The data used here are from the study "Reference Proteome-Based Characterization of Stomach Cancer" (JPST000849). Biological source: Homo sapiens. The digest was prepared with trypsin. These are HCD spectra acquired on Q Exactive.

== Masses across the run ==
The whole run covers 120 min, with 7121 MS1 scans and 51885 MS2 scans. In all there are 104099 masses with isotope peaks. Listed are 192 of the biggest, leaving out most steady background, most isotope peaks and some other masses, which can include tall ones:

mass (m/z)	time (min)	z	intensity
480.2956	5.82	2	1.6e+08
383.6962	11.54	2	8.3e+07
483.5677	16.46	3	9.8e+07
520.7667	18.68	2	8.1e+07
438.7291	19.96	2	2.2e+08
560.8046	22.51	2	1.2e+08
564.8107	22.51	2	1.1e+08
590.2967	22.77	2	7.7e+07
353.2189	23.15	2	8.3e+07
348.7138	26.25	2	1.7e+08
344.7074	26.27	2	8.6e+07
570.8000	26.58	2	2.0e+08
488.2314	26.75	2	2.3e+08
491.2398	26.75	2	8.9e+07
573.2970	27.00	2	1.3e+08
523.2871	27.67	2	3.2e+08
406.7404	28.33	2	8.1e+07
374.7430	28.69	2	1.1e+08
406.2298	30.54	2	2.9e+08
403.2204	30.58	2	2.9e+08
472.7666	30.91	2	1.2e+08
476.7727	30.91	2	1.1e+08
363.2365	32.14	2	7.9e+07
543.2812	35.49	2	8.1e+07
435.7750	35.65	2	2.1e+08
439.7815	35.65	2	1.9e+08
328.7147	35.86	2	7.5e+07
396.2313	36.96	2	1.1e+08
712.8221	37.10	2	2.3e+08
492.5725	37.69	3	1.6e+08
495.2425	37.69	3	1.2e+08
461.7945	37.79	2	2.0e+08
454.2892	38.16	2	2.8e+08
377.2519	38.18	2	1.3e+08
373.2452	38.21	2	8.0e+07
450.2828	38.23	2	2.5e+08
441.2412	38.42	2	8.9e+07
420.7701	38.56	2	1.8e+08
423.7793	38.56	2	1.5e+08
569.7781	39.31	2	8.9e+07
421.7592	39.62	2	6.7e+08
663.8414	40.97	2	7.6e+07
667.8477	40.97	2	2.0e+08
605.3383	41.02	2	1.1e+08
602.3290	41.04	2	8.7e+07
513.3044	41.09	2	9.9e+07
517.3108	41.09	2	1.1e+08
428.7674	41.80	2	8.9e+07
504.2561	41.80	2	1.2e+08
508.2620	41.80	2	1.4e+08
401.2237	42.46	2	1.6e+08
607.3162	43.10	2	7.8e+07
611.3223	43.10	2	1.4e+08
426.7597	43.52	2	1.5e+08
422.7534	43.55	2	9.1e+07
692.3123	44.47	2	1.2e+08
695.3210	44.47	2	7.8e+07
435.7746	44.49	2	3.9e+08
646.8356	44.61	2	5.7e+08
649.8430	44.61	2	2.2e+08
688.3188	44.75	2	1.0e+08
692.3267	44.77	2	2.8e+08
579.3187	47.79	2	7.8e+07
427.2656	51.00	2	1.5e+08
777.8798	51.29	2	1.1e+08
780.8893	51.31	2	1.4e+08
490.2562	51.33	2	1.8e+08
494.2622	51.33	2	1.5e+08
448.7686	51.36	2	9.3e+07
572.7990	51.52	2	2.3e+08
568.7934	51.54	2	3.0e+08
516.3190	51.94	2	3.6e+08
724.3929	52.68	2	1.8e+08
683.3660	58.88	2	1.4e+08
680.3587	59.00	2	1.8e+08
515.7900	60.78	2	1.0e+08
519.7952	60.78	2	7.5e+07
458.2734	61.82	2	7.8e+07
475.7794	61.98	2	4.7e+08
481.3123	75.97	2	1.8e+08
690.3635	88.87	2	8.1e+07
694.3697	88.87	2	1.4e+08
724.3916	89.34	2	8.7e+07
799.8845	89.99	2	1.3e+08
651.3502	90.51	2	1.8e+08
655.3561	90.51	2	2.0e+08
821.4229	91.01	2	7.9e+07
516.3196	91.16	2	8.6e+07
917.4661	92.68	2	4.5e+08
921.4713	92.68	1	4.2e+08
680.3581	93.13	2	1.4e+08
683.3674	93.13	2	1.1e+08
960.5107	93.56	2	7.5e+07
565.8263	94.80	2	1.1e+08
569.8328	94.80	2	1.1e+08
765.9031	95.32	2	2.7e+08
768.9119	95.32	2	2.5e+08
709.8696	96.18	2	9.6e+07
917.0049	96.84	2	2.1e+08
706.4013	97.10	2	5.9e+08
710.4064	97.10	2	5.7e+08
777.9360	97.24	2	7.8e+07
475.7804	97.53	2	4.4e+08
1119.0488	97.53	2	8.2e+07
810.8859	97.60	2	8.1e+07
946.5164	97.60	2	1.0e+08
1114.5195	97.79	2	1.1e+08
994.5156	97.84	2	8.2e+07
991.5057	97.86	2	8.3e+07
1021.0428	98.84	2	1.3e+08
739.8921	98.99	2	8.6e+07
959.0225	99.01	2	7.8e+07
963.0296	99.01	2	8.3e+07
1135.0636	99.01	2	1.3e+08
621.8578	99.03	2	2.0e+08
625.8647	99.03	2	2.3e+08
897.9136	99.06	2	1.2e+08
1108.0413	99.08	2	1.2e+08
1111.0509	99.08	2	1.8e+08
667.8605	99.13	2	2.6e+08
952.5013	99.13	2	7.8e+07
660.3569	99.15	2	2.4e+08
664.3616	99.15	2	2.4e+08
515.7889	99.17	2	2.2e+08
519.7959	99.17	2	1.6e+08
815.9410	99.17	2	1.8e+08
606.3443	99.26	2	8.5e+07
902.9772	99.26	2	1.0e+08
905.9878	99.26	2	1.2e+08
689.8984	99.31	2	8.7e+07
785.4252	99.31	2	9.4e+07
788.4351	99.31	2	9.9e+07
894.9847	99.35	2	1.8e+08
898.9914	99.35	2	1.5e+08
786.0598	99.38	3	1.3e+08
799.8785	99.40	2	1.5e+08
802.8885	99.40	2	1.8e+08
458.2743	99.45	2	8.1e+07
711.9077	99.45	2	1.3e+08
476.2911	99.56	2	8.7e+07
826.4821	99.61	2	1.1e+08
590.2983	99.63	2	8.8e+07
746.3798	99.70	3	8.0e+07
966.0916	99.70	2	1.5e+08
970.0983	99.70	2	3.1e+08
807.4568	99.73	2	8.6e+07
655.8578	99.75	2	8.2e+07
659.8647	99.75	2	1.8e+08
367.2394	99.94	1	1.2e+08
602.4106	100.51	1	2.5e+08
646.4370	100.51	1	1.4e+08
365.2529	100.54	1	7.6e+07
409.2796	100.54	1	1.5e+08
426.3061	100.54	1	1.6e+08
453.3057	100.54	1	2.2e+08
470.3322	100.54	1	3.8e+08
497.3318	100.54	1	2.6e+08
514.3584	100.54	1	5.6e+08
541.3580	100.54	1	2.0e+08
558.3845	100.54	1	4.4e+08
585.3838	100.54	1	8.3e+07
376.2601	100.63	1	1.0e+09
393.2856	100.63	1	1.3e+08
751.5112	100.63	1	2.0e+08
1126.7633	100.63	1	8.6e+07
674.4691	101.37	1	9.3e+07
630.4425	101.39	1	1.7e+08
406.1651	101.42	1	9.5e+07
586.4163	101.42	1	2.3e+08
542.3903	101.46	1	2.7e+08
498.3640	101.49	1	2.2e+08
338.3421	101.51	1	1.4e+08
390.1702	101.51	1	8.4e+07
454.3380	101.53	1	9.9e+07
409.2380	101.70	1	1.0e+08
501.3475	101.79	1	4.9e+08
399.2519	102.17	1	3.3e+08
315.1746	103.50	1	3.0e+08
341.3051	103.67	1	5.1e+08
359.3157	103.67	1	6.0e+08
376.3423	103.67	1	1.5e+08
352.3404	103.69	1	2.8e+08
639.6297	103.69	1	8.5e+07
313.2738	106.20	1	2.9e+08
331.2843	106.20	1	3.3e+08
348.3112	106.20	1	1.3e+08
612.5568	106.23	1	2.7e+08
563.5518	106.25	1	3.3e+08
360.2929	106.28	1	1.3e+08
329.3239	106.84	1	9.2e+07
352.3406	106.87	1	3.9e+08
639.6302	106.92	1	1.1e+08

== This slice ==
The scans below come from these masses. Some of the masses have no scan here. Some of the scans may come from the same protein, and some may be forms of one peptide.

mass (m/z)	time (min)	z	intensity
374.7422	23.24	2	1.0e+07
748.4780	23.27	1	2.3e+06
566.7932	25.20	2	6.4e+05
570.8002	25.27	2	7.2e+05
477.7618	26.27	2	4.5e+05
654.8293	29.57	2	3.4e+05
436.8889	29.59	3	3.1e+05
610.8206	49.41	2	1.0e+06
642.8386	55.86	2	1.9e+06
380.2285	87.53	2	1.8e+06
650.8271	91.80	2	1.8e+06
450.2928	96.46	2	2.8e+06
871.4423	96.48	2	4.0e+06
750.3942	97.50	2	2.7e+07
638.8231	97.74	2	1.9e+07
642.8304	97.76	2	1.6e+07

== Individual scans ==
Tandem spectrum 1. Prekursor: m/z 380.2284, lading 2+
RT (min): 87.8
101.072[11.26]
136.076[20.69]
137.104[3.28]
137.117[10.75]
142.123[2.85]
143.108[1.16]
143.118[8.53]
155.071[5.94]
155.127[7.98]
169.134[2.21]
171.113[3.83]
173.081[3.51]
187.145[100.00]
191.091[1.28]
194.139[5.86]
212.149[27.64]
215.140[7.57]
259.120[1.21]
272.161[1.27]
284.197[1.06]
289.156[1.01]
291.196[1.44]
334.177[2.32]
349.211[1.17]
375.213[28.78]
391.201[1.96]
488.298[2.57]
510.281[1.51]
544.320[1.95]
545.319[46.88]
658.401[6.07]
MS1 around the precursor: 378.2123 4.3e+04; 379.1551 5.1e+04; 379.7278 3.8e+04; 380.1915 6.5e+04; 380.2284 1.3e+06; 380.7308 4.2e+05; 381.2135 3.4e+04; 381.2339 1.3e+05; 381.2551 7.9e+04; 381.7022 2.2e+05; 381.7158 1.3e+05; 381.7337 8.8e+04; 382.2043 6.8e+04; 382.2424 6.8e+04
Top candidate: TLGLYGK[Label:13C(6)15N(2)] - 98%
Fragment assignments: y1 = 155.127; y2 = 212.149; y3 = 375.213; y4 = 488.298; y5 = 545.319; y6 = 658.401; b2 = 215.140; b3 = 272.161; y1-18 = 137.117; y2-18 = 194.139; a2 = 187.145; int(LG-28) = 143.118; int(LG) = 171.113; int(LGL) = 284.197; int(GLY) = 334.177; int(GLYG) = 391.201; imm Y = 136.076

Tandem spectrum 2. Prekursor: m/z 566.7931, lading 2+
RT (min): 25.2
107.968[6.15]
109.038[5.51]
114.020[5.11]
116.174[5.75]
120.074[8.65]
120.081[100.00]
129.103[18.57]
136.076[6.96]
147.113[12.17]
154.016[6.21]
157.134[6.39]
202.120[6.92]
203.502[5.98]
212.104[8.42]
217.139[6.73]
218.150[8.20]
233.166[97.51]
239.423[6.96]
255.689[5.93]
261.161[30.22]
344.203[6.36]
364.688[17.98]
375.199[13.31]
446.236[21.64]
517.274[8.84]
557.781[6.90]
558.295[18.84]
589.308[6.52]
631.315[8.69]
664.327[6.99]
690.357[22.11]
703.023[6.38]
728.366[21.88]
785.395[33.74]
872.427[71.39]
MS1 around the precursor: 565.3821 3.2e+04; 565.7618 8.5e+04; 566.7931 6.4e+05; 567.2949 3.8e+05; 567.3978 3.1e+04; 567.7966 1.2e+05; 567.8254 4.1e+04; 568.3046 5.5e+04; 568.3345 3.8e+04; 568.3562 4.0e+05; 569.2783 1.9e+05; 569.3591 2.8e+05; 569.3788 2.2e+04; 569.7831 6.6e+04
Top candidate: LFSGPNAANNK - 99%
Fragment assignments: y1 = 147.113; y3 = 375.199; y4 = 446.236; y5 = 517.274; y6 = 631.315; y7 = 728.366; y7^2 = 364.688; y8 = 785.395; b2 = 261.161; b9 = 872.427; y1-18 = 129.103; a2 = 233.166; prec-18^2 = 557.781; int(PN) = 212.104; imm F = 120.081

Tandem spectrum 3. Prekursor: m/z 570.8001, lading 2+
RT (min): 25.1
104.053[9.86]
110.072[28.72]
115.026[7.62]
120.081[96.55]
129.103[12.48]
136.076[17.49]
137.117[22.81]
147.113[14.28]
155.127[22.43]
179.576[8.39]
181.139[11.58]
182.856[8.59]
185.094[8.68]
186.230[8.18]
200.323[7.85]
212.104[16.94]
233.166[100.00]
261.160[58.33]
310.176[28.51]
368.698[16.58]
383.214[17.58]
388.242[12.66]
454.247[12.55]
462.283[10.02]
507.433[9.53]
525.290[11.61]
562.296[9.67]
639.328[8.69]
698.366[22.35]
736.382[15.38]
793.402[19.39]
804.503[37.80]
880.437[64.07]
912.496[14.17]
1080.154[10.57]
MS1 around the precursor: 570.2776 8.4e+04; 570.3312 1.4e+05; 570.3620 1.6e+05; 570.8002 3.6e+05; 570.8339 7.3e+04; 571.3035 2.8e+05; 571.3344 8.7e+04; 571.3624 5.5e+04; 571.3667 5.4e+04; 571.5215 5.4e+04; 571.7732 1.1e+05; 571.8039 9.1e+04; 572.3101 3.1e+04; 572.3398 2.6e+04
Against scan 2, the neutral mass is about 8.01 Da heavier. The peaks in common include scan 2's b2. Shifted by that mass: that scan's y1 to 155.127, y3 to 383.214, y4 to 454.247, y5 to 525.290, y6 to 639.328.
Top candidate: LFSGPNAANNK[Label:13C(6)15N(2)] - 99%
Fragment assignments: y1 = 155.127; y3 = 383.214; y4 = 454.247; y5 = 525.290; y6 = 639.328; y7 = 736.382; y7^2 = 368.698; y8 = 793.402; y9 = 880.437; b2 = 261.160; y1-18 = 137.117; a2 = 233.166; prec-17^2 = 562.296; int(PN) = 212.104; imm F = 120.081

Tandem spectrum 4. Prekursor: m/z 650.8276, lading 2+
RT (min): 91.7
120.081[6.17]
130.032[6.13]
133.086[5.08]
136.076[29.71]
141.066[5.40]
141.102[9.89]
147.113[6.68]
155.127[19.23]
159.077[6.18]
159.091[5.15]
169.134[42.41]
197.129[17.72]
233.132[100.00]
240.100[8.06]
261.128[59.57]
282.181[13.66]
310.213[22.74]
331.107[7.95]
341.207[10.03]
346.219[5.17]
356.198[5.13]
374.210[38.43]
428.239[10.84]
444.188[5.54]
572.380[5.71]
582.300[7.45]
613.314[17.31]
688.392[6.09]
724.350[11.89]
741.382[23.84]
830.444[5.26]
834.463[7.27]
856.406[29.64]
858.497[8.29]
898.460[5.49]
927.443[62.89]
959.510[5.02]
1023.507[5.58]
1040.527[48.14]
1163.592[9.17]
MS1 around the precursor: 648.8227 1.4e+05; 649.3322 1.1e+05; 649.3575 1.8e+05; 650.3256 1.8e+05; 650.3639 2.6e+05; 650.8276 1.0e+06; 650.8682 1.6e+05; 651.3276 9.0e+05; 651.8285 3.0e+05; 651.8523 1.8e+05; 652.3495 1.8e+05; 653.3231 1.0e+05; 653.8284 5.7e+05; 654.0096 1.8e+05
Top candidate: M[Oxidation]LLADQGQSWK[Label:13C(6)15N(2)] - 99%
Fragment assignments: y1 = 155.127; y2 = 341.207; y3 = 428.239; y5 = 613.314; y6 = 741.382; y7 = 856.406; y8 = 927.443; y9 = 1040.527; b2 = 261.128; b3 = 374.210; y6-17 = 724.350; y9-17 = 1023.507; b2-64 = 197.129; b3-64 = 310.213; b3-18 = 356.198; a2 = 233.132; a3 = 346.219; imm W = 159.091

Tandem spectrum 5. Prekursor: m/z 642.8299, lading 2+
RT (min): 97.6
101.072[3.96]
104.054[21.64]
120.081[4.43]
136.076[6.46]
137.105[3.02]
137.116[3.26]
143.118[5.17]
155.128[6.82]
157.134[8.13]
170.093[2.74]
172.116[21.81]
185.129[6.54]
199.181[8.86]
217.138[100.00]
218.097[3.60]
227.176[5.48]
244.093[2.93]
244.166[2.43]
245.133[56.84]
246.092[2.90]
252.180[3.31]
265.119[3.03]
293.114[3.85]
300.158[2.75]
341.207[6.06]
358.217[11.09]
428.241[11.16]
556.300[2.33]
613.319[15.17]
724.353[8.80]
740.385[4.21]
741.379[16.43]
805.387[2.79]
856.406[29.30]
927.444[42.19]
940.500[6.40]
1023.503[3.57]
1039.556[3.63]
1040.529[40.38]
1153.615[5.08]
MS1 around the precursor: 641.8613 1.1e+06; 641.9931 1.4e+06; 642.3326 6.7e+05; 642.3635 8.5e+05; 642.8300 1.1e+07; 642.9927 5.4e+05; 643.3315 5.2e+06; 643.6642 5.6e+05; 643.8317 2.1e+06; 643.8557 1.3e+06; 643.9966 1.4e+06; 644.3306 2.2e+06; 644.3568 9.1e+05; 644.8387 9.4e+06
Compared with scan 4, this peptide measures about 16.00 Da lighter. The peaks in common include scan 4's y1, y2, y3, y5, y6, y7, y8 and y9. Moved by the same mass: scan 4's b2 to 245.133, b3 to 358.217.
Top candidate: MLLADQGQSWK[Label:13C(6)15N(2)] - 99%
Fragment assignments: y1 = 155.128; y2 = 341.207; y3 = 428.241; y4 = 556.300; y5 = 613.319; y6 = 741.379; y7 = 856.406; y8 = 927.444; y9 = 1040.529; y10 = 1153.615; b2 = 245.133; b3 = 358.217; y1-18 = 137.116; y6-17 = 724.353; y9-17 = 1023.503; a2 = 217.138; int(LA-28) = 157.134; int(LA) = 185.129; int(LL-28) = 199.181; int(LL) = 227.176; int(DQ) = 244.093; int(LAD) = 300.158; imm Q = 101.072; imm M = 104.054

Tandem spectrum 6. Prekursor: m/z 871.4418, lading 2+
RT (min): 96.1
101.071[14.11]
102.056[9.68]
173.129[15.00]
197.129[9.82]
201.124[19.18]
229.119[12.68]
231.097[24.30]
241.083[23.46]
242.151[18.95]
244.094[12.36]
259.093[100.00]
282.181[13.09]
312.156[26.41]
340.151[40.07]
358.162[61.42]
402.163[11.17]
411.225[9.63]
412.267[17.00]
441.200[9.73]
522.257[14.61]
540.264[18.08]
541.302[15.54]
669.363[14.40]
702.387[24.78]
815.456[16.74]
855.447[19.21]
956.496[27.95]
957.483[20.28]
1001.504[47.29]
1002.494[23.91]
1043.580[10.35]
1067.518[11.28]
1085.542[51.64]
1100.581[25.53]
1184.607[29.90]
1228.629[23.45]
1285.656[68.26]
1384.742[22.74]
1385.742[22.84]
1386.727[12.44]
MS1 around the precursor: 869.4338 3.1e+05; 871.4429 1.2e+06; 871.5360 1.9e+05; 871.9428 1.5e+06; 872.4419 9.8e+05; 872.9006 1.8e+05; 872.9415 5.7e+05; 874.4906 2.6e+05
Top candidate: EEVVTVETWQEGSLK[Label:13C(6)15N(2)] - 99%
Fragment assignments: y4 = 412.267; y6 = 669.363; y7 = 855.447; y8 = 956.496; y9 = 1085.542; y10 = 1184.607; y11 = 1285.656; b2 = 259.093; b3 = 358.162; b2-18 = 241.083; b3-18 = 340.151; b5-18 = 540.264; a1 = 102.056; a2 = 231.097; int(VT-28) = 173.129; int(VT) = 201.124; int(EV) = 229.119; int(QEGS) = 402.163; imm Q = 101.071

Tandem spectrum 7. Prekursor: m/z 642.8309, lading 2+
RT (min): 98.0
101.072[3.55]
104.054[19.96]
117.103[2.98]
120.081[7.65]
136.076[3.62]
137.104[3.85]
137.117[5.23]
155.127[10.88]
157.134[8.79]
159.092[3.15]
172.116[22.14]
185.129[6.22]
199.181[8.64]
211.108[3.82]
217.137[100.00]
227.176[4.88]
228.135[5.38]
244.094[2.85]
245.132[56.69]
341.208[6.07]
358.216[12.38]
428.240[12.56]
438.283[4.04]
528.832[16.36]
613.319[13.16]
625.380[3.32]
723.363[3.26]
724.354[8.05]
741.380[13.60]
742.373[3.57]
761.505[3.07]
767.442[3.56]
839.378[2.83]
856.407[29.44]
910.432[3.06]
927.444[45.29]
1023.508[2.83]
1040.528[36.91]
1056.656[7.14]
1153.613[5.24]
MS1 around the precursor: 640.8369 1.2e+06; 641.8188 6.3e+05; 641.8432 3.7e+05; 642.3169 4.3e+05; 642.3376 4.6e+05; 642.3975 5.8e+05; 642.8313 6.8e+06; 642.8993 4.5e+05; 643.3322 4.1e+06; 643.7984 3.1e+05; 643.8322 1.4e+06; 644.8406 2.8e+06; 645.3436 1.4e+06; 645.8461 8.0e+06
The same precursor as scan 5 and at about the same time. The peaks in common include scan 5's y2, y3, y5, y6, y7, y8, y9 and y10.
Top candidate: MLLADQGQSWK[Label:13C(6)15N(2)] - 99%
Fragment assignments: y1 = 155.127; y2 = 341.208; y3 = 428.240; y5 = 613.319; y6 = 741.380; y7 = 856.407; y8 = 927.444; y9 = 1040.528; y10 = 1153.613; b2 = 245.132; b3 = 358.216; y1-18 = 137.117; y6-18 = 723.363; y6-17 = 724.354; y7-17 = 839.378; y9-17 = 1023.508; a2 = 217.137; int(LA-28) = 157.134; int(LA) = 185.129; int(LL-28) = 199.181; int(LL) = 227.176; int(DQ) = 244.094; imm Q = 101.072; imm M = 104.054; imm W = 159.092

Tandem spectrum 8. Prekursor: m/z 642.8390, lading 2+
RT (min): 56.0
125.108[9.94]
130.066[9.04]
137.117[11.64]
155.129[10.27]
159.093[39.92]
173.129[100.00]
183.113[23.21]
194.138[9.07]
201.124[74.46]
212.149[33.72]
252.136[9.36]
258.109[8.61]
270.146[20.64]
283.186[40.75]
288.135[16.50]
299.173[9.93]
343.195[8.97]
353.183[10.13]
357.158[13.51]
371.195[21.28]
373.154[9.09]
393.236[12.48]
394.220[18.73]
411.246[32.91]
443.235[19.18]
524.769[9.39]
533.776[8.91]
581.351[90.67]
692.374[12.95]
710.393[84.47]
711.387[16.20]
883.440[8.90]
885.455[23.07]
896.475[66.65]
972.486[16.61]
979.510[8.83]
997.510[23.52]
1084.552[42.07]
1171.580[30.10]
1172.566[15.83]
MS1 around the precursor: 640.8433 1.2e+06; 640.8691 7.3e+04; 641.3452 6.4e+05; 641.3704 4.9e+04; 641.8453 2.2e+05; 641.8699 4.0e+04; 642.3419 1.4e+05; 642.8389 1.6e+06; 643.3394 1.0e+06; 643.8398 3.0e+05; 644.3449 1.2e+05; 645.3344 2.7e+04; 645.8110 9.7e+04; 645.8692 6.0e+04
Top candidate: LSSTWEGIQAGK[Label:13C(6)15N(2)] - 99%
Fragment assignments: y1 = 155.129; y2 = 212.149; y3 = 283.186; y4 = 411.246; y6 = 581.351; y7 = 710.393; y8 = 896.475; y9 = 997.510; y10 = 1084.552; y11 = 1171.580; b2 = 201.124; y1-18 = 137.117; y2-18 = 194.138; y4-18 = 393.236; y4-17 = 394.220; y9-18 = 979.510; y10-18^2 = 533.776; b2-18 = 183.113; b3-18 = 270.146; b4-18 = 371.195; a2 = 173.129; int(TW) = 288.135; int(GIQ) = 299.173; int(WEG) = 373.154; imm W = 159.093

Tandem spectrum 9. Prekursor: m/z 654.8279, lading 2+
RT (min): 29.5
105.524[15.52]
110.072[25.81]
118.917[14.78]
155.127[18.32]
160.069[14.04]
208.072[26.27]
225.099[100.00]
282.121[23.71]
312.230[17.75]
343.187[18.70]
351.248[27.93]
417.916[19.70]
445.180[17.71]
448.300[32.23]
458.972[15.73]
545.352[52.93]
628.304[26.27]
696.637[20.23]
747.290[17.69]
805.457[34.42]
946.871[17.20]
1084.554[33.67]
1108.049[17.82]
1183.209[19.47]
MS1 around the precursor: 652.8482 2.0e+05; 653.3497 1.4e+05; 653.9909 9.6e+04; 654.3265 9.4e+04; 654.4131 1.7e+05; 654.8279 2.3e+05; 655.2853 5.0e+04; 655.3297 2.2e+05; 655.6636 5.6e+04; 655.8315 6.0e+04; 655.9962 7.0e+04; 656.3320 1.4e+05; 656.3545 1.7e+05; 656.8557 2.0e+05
Top candidate: SHGYMSTPPPVK[Label:13C(6)15N(2)] - 99%
Fragment assignments: y1 = 155.127; y3 = 351.248; y4 = 448.300; y5 = 545.352; y10 = 1084.554; b2 = 225.099; b3 = 282.121; b4 = 445.180; imm H = 110.072

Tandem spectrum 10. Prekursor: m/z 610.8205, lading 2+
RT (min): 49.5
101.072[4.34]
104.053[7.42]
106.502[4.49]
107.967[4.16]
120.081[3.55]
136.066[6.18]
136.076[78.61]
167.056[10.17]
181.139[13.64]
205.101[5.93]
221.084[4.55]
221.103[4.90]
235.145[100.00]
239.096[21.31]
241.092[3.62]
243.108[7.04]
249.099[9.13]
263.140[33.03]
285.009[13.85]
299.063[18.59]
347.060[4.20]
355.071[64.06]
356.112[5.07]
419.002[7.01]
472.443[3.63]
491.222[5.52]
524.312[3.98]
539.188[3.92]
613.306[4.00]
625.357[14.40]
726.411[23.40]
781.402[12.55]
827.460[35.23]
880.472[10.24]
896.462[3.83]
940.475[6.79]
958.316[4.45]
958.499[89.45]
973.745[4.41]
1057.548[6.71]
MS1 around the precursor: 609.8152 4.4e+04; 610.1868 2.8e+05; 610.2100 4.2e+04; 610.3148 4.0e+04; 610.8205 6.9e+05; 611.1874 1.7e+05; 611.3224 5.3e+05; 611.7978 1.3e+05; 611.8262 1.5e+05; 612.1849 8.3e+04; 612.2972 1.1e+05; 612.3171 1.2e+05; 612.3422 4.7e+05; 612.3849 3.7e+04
Top candidate: YVMTTTTLER[Label:13C(6)] - 99%
Fragment assignments: y1 = 181.139; y4 = 524.312; y5 = 625.357; y6 = 726.411; y7 = 827.460; y8 = 958.499; b2 = 263.140; a2 = 235.145; imm M = 104.053; imm Y = 136.076

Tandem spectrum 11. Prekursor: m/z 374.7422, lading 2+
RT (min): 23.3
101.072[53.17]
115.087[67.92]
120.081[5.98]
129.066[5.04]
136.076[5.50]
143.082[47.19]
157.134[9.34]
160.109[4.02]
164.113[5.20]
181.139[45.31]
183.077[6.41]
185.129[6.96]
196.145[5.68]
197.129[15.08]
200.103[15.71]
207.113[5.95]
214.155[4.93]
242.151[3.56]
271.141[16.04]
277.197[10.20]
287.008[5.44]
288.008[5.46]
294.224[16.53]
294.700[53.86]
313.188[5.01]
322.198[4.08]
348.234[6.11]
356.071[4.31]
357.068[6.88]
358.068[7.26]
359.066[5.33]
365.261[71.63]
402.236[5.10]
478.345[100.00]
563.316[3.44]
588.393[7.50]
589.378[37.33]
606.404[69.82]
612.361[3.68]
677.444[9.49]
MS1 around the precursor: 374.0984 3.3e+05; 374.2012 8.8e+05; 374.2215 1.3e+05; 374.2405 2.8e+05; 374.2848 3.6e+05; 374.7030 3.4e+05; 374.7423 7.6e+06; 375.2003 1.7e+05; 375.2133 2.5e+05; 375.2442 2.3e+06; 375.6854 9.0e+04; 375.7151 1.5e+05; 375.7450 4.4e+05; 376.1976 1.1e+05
Top candidate: AAQLAIR[Label:13C(6)] - 99%
Fragment assignments: y1 = 181.139; y2 = 294.224; y3 = 365.261; y4 = 478.345; y5 = 606.404; y6 = 677.444; b2 = 143.082; b3 = 271.141; y1-17 = 164.113; y2-17 = 277.197; y3-17 = 348.234; y5-17 = 589.378; a2 = 115.087; int(LA-28) = 157.134; int(LA) = 185.129; int(AQ) = 200.103; int(QL-28) = 214.155; int(QL) = 242.151; int(AQL) = 313.188; imm Q = 101.072

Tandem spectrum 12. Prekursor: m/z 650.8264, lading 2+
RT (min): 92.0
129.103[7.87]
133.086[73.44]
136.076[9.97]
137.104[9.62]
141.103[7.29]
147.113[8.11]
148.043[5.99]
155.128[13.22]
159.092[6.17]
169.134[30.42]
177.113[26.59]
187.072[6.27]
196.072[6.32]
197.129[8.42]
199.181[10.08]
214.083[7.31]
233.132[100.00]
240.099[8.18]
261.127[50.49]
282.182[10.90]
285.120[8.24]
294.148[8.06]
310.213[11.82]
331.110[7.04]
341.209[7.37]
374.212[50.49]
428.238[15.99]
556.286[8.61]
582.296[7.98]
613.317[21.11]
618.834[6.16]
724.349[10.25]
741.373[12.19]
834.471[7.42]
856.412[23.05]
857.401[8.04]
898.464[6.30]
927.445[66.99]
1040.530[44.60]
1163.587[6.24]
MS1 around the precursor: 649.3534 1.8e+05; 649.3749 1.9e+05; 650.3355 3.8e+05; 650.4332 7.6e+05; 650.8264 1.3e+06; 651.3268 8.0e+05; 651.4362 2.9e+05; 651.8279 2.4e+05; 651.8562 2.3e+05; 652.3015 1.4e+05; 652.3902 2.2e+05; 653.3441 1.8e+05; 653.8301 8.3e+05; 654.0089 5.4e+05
Same precursor as scan 4 and at about the same time. Shared peaks include that scan's y1, y2, y3, y5, y6, y7, y8 and y9.
Top candidate: M[Oxidation]LLADQGQSWK[Label:13C(6)15N(2)] - 99%
Fragment assignments: y1 = 155.128; y2 = 341.209; y3 = 428.238; y5 = 613.317; y6 = 741.373; y7 = 856.412; y8 = 927.445; y9 = 1040.530; b2 = 261.127; b3 = 374.212; y6-17 = 724.349; b2-64 = 197.129; b3-64 = 310.213; a2 = 233.132; int(AD) = 187.072; imm W = 159.092

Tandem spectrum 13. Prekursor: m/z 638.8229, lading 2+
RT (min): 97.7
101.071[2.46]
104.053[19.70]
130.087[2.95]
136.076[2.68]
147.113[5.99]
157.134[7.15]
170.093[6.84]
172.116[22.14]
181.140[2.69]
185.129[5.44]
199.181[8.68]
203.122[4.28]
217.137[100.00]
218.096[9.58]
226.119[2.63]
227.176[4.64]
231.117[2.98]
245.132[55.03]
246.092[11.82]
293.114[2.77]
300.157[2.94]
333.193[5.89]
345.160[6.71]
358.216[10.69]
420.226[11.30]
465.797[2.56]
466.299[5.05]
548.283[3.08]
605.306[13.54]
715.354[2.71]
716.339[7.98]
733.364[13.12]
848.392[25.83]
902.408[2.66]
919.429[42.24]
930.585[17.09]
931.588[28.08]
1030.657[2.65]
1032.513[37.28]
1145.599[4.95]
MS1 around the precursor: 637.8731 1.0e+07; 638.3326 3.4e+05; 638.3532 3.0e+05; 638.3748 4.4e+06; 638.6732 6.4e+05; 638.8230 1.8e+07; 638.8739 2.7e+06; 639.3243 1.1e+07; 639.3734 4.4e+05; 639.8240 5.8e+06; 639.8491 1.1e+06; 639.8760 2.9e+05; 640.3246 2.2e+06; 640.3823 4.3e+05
Against scan 5, this peptide measures about 8.01 Da lighter. The peaks in common include scan 5's b2 and b3. Shifted by that mass: scan 5's y1 to 147.113, y2 to 333.193, y3 to 420.226, y4 to 548.283, y5 to 605.306.
Top candidate: MLLADQGQSWK - 99%
Fragment assignments: y1 = 147.113; y2 = 333.193; y3 = 420.226; y4 = 548.283; y5 = 605.306; y6 = 733.364; y7 = 848.392; y8 = 919.429; y9 = 1032.513; y10 = 1145.599; b2 = 245.132; b3 = 358.216; y1-17 = 130.087; y6-18 = 715.354; y6-17 = 716.339; y8-17 = 902.408; a2 = 217.137; int(LA-28) = 157.134; int(LA) = 185.129; int(LL-28) = 199.181; int(LL) = 227.176; int(LAD) = 300.157; imm Q = 101.071; imm M = 104.053

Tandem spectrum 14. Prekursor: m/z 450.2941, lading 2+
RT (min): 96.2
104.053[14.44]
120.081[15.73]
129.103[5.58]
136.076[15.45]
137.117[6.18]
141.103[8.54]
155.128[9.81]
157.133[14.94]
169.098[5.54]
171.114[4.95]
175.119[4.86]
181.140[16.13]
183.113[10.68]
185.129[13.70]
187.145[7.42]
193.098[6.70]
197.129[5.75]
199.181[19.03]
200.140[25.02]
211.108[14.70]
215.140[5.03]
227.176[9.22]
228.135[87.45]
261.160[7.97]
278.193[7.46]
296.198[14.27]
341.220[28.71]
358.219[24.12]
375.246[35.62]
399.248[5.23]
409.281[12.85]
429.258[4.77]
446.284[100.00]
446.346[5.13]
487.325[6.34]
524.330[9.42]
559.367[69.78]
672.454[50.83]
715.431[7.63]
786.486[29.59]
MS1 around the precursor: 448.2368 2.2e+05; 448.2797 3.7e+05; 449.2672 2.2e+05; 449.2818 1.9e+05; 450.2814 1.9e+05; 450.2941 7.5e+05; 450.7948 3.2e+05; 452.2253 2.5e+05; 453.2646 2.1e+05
Top candidate: INLIAPPR[Label:13C(6)] - 99%
Fragment assignments: y1 = 181.140; y2 = 278.193; y3 = 375.246; y4 = 446.284; y5 = 559.367; y6 = 672.454; b2 = 228.135; b3 = 341.220; y3-17 = 358.219; y4-17 = 429.258; b2-17 = 211.108; a2 = 200.140; int(AP-28) = 141.103; int(IA-28) = 157.133; int(AP) = 169.098; int(IA) = 185.129; int(LI-28) = 199.181; int(LI) = 227.176

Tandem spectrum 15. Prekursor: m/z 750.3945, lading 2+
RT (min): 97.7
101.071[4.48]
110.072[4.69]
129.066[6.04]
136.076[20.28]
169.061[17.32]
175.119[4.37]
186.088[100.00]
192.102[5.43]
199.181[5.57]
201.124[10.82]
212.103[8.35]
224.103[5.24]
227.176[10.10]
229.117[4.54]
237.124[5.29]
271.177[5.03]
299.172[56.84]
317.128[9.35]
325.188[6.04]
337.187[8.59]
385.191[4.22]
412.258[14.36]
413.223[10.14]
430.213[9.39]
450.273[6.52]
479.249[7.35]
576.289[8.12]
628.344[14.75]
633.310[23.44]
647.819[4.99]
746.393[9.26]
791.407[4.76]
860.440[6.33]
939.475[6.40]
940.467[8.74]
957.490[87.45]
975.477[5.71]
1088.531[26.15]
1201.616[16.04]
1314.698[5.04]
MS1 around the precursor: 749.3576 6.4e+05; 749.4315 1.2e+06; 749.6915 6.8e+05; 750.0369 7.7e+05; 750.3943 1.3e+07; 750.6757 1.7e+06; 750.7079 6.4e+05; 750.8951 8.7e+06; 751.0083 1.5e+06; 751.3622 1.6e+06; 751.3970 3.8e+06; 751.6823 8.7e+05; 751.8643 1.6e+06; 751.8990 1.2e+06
Top candidate: GQILMPNIGYGSNK[Label:13C(6)15N(2)] - 99%
Fragment assignments: y4 = 413.223; y5 = 576.289; y6 = 633.310; y7 = 746.393; y8 = 860.440; y9 = 957.490; y9^2 = 479.249; y10 = 1088.531; y11 = 1201.616; y12 = 1314.698; b2 = 186.088; b3 = 299.172; b4 = 412.258; y9-18 = 939.475; y9-17 = 940.467; b2-17 = 169.061; a3 = 271.177; int(IL-28) = 199.181; int(PN) = 212.103; int(IL) = 227.176; int(PNI) = 325.188; imm Q = 101.071; imm Y = 136.076

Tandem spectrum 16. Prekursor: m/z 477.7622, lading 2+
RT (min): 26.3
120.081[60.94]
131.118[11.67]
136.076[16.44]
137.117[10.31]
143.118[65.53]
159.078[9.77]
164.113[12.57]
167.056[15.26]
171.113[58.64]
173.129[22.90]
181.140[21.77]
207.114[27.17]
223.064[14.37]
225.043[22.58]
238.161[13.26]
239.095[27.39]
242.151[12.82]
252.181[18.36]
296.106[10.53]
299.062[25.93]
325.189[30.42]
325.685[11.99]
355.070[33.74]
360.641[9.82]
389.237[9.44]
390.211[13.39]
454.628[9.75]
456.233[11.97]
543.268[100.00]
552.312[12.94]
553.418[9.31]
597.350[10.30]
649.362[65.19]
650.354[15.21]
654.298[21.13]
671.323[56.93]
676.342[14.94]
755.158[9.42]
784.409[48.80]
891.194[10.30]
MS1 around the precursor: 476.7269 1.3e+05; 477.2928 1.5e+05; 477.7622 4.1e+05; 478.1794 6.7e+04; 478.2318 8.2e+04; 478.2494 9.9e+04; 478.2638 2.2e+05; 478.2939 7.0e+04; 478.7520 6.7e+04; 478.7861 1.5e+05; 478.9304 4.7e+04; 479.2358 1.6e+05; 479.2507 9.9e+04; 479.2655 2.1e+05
Top candidate: AVLQSMSGR[Label:13C(6)] - 99%
Fragment assignments: y1 = 181.140; y2 = 238.161; y3 = 325.189; y4 = 456.233; y5 = 543.268; y6 = 671.323; y7 = 784.409; b2 = 171.113; y1-17 = 164.113; y6-17 = 654.298; a2 = 143.118; int(LQ) = 242.151

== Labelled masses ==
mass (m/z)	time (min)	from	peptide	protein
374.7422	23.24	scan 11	AAQLAIR[Label:13C(6)]	RPL32
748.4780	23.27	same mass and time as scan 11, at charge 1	AAQLAIR[Label:13C(6)]	RPL32
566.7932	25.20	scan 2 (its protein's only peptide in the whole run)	LFSGPNAANNK	STRBP (rests on one peptide)
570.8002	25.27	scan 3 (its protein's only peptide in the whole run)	LFSGPNAANNK[Label:13C(6)15N(2)]	STRBP (rests on one peptide)
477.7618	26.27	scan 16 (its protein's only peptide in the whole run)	AVLQSMSGR[Label:13C(6)]	CHD8 (or a close relative) (rests on one peptide)
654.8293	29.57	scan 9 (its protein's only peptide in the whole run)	SHGYMSTPPPVK[Label:13C(6)15N(2)]	FAM210A (rests on one peptide)
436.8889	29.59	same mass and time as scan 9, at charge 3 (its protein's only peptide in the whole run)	SHGYMSTPPPVK[Label:13C(6)15N(2)]	FAM210A (rests on one peptide)
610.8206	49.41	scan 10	YVMTTTTLER[Label:13C(6)]	EIF2S1
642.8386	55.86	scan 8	LSSTWEGIQAGK[Label:13C(6)15N(2)]	TALDO1
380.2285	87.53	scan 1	TLGLYGK[Label:13C(6)15N(2)]	GSTP1 (or a close relative)
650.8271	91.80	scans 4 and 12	M[Oxidation]LLADQGQSWK[Label:13C(6)15N(2)]	GSTP1
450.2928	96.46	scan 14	INLIAPPR[Label:13C(6)]	EIF2S1
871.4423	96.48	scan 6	EEVVTVETWQEGSLK[Label:13C(6)15N(2)]	GSTP1
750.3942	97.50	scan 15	GQILMPNIGYGSNK[Label:13C(6)15N(2)]	RPL32
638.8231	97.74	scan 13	MLLADQGQSWK	GSTP1
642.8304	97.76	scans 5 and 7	MLLADQGQSWK[Label:13C(6)15N(2)]	GSTP1

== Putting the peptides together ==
- Scans 1, 4, 5, 6, 7, 12 and 13: 3 peptides of Glutathione S-transferase P (GSTP1, P09211). These scans cover residues 20-45 and 76-82 of its 210 residues. 1 of the peptides could also come from a close relative.
- Scans 10 and 14: 2 peptides of Eukaryotic translation initiation factor 2 subunit 1 (EIF2S1, P05198). These scans cover residues 227-244 of its 315 residues.
- Scans 11 and 15: 2 peptides of Large ribosomal subunit protein eL32 (RPL32, P62910). These scans cover residues 51-64 and 115-121 of its 135 residues.